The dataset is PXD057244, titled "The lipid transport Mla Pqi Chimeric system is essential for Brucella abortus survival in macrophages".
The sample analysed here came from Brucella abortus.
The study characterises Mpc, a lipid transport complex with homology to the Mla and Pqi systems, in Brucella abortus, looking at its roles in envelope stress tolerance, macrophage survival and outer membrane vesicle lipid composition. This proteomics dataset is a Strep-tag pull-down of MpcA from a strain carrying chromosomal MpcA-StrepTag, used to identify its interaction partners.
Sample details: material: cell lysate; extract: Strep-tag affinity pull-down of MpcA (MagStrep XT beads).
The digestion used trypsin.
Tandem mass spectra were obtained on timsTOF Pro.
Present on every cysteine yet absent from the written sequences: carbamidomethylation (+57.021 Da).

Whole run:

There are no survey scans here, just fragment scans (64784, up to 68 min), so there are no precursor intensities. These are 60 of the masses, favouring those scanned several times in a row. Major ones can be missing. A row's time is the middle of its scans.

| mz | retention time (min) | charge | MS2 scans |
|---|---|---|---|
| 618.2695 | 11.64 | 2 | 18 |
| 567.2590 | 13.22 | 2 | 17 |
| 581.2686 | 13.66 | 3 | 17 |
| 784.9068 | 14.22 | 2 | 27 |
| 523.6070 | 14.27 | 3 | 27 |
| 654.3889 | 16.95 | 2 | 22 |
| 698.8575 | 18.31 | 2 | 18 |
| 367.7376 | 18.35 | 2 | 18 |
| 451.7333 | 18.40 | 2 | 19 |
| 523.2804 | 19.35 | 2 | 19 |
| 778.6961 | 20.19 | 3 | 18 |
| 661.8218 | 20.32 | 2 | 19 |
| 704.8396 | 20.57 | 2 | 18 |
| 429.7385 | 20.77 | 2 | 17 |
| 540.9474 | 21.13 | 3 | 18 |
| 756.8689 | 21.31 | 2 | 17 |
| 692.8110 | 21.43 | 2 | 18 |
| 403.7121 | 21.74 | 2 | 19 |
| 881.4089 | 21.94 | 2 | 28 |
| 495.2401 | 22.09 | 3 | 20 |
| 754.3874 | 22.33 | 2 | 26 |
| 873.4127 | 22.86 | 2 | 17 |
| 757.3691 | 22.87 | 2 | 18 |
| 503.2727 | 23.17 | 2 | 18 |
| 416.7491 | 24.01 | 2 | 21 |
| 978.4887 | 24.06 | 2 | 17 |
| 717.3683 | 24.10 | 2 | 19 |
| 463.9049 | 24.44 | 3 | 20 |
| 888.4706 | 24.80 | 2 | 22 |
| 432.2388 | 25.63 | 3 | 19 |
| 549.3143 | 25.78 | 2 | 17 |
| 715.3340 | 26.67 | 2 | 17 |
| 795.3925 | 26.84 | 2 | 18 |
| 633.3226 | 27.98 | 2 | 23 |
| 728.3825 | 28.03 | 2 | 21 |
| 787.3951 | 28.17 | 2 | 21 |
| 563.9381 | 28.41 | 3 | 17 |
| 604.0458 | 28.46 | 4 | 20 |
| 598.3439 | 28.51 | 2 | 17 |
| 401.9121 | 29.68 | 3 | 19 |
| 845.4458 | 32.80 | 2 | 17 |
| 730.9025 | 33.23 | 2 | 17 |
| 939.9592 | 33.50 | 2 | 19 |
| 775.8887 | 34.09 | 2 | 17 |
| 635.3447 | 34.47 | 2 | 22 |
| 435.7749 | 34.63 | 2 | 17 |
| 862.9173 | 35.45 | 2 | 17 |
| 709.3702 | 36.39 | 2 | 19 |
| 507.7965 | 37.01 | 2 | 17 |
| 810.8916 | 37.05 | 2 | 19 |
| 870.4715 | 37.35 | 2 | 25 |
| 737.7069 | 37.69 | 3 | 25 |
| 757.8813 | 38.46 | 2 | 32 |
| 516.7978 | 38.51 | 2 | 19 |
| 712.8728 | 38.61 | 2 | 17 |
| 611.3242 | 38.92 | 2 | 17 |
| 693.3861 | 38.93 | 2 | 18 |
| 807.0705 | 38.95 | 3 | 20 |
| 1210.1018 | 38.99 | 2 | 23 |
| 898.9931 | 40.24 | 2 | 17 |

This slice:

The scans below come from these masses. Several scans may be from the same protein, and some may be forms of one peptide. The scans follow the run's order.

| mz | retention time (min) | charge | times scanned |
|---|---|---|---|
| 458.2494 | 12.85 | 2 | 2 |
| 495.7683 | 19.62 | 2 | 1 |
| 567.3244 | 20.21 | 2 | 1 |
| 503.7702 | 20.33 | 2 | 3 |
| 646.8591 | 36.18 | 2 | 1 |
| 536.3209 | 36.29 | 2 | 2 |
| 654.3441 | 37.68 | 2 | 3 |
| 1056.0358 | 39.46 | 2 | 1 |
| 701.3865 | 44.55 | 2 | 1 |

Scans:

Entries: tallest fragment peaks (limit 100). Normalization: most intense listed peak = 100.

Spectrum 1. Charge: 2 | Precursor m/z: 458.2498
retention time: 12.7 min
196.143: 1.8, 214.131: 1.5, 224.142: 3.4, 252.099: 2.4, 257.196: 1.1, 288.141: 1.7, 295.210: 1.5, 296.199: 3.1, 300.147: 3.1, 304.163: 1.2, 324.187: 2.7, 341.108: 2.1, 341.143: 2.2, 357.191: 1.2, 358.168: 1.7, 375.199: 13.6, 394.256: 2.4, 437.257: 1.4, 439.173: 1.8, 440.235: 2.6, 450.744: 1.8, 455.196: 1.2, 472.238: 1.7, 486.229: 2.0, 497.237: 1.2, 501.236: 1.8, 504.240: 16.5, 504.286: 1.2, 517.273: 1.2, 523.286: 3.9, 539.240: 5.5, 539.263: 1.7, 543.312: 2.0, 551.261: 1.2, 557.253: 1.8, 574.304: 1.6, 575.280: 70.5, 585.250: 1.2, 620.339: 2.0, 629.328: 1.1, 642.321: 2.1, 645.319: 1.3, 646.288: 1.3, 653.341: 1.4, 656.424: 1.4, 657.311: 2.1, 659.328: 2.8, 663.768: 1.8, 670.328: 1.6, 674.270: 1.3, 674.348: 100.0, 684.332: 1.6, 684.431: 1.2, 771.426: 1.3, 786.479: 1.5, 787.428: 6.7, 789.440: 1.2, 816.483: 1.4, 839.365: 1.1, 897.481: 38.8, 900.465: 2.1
Candidate sequences:
1. QIVAEAER [0.99]
From: Chaperonin clpA/B:AAA ATPase (BAB1_1573, Q2YS05)
Fragment ions: b2-H2O 224.142; y5^2 288.141; y2 304.163; b3-NH3 324.187; y3-H2O 357.191; y3-NH3 358.168; y3 375.199; y4-H2O 486.229; y4 504.240; b5-H2O 523.286; y5 575.280; y6-NH3 657.311; y6 674.348; y7 787.428

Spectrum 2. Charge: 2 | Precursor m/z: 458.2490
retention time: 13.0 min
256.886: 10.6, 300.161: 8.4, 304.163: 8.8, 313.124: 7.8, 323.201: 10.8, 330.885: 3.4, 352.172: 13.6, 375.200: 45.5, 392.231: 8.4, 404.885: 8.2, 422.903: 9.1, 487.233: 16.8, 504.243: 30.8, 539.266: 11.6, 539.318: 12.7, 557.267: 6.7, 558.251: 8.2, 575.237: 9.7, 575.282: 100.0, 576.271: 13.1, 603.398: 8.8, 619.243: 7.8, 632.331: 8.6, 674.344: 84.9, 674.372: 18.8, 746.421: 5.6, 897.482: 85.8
The same precursor as scan 1 and at about the same time. The peaks in common include scan 1's y2, y3, y4, y5 and y6.
Candidate sequences:
1. QIVAEAER [0.99]
From: Chaperonin clpA/B:AAA ATPase (BAB1_1573, Q2YS05)
Fragment ions: y2 304.163; y3 375.200; y4 504.243; y5-H2O 557.267; y5-NH3 558.251; y5 575.282; y6 674.344

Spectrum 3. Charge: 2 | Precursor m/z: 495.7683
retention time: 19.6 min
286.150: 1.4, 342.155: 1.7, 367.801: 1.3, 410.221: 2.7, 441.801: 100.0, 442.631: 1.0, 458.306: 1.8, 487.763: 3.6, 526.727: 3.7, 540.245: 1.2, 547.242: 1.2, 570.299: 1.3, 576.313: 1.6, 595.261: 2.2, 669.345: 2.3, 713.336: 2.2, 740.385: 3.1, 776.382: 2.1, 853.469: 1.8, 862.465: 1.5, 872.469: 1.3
Candidate sequences:
1. HIAWGPGPR [0.90]
From: Chaperonin clpA/B:AAA ATPase (BAB1_1573, Q2YS05)
Fragment ions: y6 669.345; y7 740.385; y8 853.469

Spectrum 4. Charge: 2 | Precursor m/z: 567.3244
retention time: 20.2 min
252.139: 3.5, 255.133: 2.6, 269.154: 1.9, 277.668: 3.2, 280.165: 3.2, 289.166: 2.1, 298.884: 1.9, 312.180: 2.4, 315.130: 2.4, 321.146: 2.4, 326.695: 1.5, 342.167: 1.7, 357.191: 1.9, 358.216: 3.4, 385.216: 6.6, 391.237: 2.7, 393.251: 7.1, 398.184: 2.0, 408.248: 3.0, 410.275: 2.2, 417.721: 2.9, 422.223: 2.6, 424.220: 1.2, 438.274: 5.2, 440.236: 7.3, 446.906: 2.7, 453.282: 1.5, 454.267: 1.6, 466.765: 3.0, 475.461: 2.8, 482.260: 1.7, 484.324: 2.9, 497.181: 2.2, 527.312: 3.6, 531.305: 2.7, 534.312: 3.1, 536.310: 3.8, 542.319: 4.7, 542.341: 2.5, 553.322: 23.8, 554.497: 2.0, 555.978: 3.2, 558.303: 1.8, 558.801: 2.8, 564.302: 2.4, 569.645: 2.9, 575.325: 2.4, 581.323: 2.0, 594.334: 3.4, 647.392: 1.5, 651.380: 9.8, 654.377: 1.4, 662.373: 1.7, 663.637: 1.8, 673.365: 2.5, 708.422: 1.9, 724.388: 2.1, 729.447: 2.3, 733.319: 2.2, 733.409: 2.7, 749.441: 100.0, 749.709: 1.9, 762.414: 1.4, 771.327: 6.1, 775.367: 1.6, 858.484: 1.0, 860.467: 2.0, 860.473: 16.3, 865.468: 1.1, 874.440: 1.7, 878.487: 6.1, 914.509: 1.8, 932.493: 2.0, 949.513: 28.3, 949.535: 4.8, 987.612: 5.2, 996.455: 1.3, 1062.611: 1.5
Candidate sequences:
1. ALAEPVLQHR [0.99]
From: Chaperonin clpA/B:AAA ATPase (BAB1_1573, Q2YS05)
Fragment ions: y2 312.180; y5^2 326.695; b4 385.216; y3-H2O 422.223; internal PVLQ 438.274; y3 440.236; a5 454.267; b5 482.260; y4 553.322; parent-NH3^2 558.801; b6 581.323; y6 749.441; y7-H2O 860.473; y7 878.487; y8-NH3 932.493; y8 949.513; y9 1062.611

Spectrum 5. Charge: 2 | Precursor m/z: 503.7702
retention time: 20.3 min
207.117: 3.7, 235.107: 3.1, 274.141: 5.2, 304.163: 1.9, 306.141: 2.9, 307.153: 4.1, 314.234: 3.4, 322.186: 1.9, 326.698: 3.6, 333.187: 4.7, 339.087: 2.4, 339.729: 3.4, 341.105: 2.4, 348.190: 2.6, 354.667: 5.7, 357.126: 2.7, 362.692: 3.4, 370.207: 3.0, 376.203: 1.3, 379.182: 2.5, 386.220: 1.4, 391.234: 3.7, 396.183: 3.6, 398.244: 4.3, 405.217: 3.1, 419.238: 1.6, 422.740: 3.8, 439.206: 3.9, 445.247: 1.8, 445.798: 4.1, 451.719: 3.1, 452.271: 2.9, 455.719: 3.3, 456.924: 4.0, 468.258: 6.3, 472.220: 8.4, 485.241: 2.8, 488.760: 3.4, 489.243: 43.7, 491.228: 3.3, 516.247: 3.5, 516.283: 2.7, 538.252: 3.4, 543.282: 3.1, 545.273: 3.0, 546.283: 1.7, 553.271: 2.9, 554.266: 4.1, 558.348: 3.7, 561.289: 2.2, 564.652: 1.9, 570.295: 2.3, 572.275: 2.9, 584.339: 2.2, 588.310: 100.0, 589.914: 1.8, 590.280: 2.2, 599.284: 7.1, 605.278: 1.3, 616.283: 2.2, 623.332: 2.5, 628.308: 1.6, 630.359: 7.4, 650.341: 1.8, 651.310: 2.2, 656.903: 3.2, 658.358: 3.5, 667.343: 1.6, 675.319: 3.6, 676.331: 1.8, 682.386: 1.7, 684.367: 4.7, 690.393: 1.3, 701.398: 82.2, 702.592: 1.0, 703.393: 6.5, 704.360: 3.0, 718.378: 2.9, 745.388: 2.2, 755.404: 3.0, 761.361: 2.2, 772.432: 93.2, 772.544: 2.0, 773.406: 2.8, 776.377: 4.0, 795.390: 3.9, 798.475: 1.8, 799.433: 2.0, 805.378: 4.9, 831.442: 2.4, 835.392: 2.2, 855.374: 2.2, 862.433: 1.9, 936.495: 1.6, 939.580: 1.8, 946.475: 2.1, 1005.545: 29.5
Candidate sequences:
1. AYAIVNAER [0.99]
From: Chaperonin clpA/B:AAA ATPase (BAB1_1573, Q2YS05)
Fragment ions: a2 207.117; b2 235.107; y2 304.163; b3 306.141; internal YAI 348.190; internal AIVN 398.244; y8^2 468.258; y4-NH3 472.220; y4 489.243; y5-H2O 570.295; y5 588.310; y6-NH3 684.367; y6 701.398; y7-NH3 755.404; y7 772.432

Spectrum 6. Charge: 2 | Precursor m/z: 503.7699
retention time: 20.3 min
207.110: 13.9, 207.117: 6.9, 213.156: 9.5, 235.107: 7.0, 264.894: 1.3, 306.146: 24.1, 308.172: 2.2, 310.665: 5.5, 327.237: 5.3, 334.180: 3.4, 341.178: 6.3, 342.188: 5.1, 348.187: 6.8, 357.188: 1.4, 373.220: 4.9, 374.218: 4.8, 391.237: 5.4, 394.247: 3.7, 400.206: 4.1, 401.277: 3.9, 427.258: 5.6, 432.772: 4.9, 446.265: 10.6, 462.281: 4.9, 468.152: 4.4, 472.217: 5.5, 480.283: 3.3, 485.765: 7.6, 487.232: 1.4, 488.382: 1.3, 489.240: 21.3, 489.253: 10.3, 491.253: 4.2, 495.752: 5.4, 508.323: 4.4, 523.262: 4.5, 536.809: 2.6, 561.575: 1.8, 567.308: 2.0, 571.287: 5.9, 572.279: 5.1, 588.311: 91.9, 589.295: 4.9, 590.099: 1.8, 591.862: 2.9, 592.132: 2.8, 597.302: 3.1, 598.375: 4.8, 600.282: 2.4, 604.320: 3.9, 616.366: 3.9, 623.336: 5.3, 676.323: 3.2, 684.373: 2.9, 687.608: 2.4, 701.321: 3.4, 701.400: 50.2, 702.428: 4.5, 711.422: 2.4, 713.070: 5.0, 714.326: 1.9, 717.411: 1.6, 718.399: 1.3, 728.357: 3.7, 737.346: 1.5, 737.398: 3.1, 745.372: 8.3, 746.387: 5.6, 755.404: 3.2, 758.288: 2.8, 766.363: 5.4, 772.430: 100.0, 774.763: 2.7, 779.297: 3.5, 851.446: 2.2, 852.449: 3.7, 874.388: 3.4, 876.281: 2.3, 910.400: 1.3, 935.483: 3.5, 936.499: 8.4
The same precursor as scan 5 and at about the same time. Recurring here: that scan's b2, b3, y4, y5, y6 and y7.
Candidate sequences:
1. AYAIVNAER [0.99]
From: Chaperonin clpA/B:AAA ATPase (BAB1_1573, Q2YS05)
Fragment ions: a2 207.110; b2 235.107; b3 306.146; y3-H2O 357.188; y4-NH3 472.217; y4 489.240; y5-NH3 571.287; y5 588.311; y6-NH3 684.373; y6 701.400; y7-NH3 755.404; y7 772.430; y8 935.483

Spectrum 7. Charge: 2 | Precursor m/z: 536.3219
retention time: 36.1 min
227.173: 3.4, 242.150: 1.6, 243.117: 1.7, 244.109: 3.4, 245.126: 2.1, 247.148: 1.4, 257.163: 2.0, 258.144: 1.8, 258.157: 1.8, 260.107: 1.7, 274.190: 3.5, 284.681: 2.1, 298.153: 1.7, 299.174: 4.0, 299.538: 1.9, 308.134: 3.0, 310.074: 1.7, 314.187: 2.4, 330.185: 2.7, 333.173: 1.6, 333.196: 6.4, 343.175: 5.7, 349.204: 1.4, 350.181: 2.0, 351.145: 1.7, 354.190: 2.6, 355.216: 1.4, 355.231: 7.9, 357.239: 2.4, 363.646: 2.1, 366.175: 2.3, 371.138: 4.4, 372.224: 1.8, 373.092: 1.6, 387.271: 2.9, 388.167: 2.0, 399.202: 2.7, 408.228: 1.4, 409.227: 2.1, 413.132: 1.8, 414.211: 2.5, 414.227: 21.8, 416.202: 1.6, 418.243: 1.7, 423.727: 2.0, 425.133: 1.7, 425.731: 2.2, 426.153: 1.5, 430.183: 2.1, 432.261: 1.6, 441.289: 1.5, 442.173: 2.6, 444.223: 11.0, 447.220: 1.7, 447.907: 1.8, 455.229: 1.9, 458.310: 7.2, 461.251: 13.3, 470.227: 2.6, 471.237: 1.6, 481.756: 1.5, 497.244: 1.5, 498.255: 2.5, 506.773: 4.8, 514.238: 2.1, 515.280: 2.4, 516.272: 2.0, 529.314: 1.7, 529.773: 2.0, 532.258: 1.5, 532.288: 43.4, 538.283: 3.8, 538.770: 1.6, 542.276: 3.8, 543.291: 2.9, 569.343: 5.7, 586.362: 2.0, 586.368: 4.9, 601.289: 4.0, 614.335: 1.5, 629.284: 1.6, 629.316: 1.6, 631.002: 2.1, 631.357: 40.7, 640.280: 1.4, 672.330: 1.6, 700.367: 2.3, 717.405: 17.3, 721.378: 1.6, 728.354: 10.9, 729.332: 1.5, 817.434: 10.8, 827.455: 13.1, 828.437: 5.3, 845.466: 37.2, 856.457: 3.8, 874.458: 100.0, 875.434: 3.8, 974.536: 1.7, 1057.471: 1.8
Candidate sequences:
1. LIQMQALVR [0.99]
From: Chaperonin clpA/B:AAA ATPase (BAB1_1573, Q2YS05)
Fragment ions: b2 227.173; y2-NH3 257.163; y2 274.190; b3 355.231; y3 387.271; y4-NH3 441.289; y4 458.310; y5-NH3 569.343; y5 586.368; b5 614.335; y6-NH3 700.367; y6 717.405; y7-NH3 828.437; y7 845.466

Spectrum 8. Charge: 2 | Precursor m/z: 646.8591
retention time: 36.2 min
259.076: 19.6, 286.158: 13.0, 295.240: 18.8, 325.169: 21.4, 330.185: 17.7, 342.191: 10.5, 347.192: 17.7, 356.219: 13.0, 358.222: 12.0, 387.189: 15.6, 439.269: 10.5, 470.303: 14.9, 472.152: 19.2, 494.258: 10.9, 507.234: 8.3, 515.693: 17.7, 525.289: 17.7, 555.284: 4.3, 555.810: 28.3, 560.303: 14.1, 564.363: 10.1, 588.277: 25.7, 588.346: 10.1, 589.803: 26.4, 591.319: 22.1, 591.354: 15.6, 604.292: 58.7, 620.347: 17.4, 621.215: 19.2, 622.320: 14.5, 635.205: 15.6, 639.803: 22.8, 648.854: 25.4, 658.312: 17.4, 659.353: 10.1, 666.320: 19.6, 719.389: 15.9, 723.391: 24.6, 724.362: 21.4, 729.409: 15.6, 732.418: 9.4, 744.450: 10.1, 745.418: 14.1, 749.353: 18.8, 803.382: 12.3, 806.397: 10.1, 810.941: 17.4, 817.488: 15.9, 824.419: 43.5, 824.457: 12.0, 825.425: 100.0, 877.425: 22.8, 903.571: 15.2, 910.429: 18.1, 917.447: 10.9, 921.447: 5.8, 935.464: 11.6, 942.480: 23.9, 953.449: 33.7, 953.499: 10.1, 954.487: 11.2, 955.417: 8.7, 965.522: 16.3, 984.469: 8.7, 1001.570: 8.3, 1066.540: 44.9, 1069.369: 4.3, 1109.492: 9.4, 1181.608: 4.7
Candidate sequences:
1. ILLETTGAFEAK [0.90]
From: Chaperonin clpA/B:AAA ATPase (BAB1_1573, Q2YS05)
Fragment ions: y3 347.192; y4 494.258; y6 622.320; y8-H2O 806.397; y8 824.419; y9-H2O 935.464; y9 953.449; y10 1066.540

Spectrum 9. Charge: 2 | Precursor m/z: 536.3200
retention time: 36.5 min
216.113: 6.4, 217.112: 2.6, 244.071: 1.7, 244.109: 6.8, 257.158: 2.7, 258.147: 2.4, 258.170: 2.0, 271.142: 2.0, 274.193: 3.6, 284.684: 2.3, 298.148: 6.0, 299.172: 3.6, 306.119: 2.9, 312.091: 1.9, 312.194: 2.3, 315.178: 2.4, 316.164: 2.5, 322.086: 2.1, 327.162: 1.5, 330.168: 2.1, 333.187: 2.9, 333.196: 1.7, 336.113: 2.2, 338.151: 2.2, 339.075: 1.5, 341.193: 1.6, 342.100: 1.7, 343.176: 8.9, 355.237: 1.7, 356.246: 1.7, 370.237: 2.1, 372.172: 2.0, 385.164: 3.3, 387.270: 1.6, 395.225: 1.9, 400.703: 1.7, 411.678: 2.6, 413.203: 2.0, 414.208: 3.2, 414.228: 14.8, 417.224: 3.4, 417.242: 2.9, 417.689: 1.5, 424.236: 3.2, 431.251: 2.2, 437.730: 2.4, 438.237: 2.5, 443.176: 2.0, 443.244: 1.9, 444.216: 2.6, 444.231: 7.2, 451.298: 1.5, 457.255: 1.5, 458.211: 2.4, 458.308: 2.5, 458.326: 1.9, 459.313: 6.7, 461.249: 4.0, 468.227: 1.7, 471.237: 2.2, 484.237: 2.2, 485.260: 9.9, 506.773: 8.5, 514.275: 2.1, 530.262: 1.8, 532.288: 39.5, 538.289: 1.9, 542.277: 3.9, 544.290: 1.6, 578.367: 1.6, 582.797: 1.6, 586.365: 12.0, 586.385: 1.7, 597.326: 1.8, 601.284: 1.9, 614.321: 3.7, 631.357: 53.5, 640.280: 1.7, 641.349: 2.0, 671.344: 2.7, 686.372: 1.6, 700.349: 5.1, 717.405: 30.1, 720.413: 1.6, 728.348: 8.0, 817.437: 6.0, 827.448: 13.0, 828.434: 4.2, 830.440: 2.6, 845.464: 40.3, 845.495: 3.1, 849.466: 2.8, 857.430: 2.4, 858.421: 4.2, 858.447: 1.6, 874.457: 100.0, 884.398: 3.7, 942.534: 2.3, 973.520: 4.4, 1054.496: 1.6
The same precursor as scan 7 and at about the same time. Recurring here: scan 7's b3, y3, y4, y5, y6 and y7.
Candidate sequences:
1. LIQMQALVR [0.99]
From: Chaperonin clpA/B:AAA ATPase (BAB1_1573, Q2YS05)
Fragment ions: y2-NH3 257.158; b3 355.237; y3 387.270; y4 458.308; y5 586.365; y6 717.405; y7-NH3 828.434; y7 845.464

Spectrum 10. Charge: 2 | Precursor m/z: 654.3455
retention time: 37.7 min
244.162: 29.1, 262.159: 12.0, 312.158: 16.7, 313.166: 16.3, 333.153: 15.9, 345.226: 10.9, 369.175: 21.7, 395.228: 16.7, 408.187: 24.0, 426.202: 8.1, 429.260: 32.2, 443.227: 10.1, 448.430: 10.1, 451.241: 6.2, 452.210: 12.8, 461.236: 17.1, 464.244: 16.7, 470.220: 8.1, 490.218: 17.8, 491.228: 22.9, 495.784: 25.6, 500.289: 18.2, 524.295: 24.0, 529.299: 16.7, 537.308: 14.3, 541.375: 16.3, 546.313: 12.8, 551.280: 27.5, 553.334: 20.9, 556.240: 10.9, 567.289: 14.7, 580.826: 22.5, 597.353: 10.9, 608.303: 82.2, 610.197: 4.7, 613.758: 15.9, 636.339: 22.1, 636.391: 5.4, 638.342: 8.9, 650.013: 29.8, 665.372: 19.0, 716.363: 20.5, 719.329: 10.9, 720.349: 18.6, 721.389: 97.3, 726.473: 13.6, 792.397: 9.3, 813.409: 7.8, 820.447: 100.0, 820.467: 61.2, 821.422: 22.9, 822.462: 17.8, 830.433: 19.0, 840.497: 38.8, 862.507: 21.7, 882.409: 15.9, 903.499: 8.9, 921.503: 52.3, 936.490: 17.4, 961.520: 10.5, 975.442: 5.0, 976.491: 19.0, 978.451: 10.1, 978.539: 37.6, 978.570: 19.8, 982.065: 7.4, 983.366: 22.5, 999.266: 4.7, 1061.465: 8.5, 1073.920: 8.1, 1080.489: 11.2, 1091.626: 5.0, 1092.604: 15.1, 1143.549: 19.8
Candidate sequences:
1. ESIGTVIFGQEK [0.99]
From: Chaperonin clpA/B:AAA ATPase (BAB1_1573, Q2YS05)
Fragment ions: b3-H2O 312.158; b4-H2O 369.175; y4-H2O 443.227; y4 461.236; b5-H2O 470.220; y10-H2O^2 537.308; y10^2 546.313; y11-H2O^2 580.826; y5 608.303; y6 721.389; y7 820.447; y8-H2O 903.499; y8 921.503; y9 978.539; y10 1091.626; b11-H2O 1143.549

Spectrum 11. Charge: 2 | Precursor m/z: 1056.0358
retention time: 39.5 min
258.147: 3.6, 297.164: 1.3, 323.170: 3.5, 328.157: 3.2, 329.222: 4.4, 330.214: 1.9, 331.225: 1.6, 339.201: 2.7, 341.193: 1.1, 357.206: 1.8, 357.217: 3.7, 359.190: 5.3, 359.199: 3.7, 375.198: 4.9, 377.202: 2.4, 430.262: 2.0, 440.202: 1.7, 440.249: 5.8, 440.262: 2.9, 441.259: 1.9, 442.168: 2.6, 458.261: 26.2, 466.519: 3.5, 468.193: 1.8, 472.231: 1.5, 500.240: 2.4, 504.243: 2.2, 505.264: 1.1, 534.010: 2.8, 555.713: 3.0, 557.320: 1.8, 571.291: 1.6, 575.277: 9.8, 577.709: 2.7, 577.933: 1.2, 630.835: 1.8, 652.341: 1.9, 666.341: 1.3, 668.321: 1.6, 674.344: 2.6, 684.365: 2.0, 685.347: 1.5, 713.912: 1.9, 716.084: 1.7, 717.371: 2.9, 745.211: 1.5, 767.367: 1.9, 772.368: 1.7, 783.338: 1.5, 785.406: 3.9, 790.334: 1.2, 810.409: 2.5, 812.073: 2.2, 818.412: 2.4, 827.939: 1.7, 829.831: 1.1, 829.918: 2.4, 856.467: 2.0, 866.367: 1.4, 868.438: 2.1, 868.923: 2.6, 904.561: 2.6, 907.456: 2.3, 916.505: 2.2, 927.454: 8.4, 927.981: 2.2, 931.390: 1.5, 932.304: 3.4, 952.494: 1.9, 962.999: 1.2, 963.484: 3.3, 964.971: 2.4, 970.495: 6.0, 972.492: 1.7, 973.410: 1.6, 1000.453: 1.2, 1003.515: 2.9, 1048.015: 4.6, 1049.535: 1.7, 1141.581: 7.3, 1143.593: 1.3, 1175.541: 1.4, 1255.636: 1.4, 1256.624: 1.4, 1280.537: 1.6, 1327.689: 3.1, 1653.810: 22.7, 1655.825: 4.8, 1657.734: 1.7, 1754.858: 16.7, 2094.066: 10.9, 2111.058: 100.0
Against scan 1, the neutral mass is about 1195.57 Da heavier. Shared peaks include that scan's y3, y4, y5 and y6.
Candidate sequences:
1. SVAVTPETANPEQIVAEAER [0.99]
From: Chaperonin clpA/B:AAA ATPase (BAB1_1573, Q2YS05)
Fragment ions: b3 258.147; b4-H2O 339.201; b4 357.217; y3 375.198; b5-H2O 440.249; b5 458.261; y4 504.243; y10^2 571.291; y5 575.277; b7-H2O 666.341; y6 674.344; b7 684.365; b8 785.406; y15-H2O^2 818.412; y16-H2O^2 868.923; y17^2 927.454; y18^2 962.999; b10 970.495; y19-H2O^2 1003.515; b11-H2O 1049.535; y10 1141.581; y11 1255.636; y15 1653.810; y16 1754.858; parent 2111.058

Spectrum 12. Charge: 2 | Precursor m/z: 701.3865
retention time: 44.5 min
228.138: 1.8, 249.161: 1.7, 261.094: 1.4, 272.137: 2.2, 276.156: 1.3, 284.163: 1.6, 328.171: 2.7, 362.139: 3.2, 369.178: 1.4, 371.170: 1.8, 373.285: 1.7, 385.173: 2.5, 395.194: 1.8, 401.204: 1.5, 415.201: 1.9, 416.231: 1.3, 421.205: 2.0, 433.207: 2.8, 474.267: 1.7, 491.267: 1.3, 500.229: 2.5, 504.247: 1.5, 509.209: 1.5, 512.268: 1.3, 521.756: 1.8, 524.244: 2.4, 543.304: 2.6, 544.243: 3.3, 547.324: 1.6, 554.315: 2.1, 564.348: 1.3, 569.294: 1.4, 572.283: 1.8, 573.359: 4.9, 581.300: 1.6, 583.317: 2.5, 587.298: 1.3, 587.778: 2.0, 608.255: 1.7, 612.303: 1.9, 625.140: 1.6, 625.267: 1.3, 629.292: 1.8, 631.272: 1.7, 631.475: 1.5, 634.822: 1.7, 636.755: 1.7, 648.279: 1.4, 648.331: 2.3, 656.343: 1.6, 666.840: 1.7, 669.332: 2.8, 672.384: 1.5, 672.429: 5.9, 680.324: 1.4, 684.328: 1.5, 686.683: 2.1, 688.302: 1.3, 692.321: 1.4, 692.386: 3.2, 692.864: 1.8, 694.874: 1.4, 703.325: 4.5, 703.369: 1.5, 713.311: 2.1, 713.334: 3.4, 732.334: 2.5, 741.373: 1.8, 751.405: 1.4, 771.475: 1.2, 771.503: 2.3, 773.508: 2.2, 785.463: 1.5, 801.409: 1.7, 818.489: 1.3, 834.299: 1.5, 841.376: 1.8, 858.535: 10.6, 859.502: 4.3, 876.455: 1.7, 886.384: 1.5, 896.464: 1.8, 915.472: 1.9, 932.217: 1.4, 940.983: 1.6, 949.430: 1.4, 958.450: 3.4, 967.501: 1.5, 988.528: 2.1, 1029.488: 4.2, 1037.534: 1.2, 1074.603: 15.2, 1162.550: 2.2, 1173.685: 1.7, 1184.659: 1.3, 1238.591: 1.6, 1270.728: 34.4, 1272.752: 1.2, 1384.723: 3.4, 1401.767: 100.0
Candidate sequences:
1. MPVSESVVEAILK [0.99]
From: Chaperonin clpA/B:AAA ATPase (BAB1_1573, Q2YS05)
Fragment ions: internal PVS 284.163; b3 328.171; y3 373.285; b4 415.201; b5 544.243; y5 573.359; b6 631.272; y6 672.429; parent-H2O^2 692.386; parent-NH3^2 692.864; y7 771.503; y8 858.535; b9 958.450; b10 1029.488; y10 1074.603; y11 1173.685; y12 1270.728; parent 1401.767

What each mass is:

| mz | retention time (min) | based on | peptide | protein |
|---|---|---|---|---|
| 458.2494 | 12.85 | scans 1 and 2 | QIVAEAER | Chaperonin clpA/B:AAA ATPase (Q2YS05) |
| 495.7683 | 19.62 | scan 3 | HIAWGPGPR | Chaperonin clpA/B:AAA ATPase (Q2YS05) |
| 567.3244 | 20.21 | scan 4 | ALAEPVLQHR | Chaperonin clpA/B:AAA ATPase (Q2YS05) |
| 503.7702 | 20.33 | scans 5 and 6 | AYAIVNAER | Chaperonin clpA/B:AAA ATPase (Q2YS05) |
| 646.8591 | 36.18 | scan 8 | ILLETTGAFEAK | Chaperonin clpA/B:AAA ATPase (Q2YS05) |
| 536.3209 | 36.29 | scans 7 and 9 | LIQMQALVR | Chaperonin clpA/B:AAA ATPase (Q2YS05) |
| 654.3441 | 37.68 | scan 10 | ESIGTVIFGQEK | Chaperonin clpA/B:AAA ATPase (Q2YS05) |
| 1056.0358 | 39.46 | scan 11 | SVAVTPETANPEQIVAEAER | Chaperonin clpA/B:AAA ATPase (Q2YS05) |
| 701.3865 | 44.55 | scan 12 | MPVSESVVEAILK | Chaperonin clpA/B:AAA ATPase (Q2YS05) |

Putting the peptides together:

- Scans 1, 2, 3, 4, 5, 6, 7, 8, 9, 10, 11 and 12: 9 peptides of Chaperonin clpA/B:AAA ATPase (BAB1_1573, Q2YS05). These scans cover residues 2-21, 31-42, 204-233, 235-247, 264-272 and 300-309 of its 335 residues.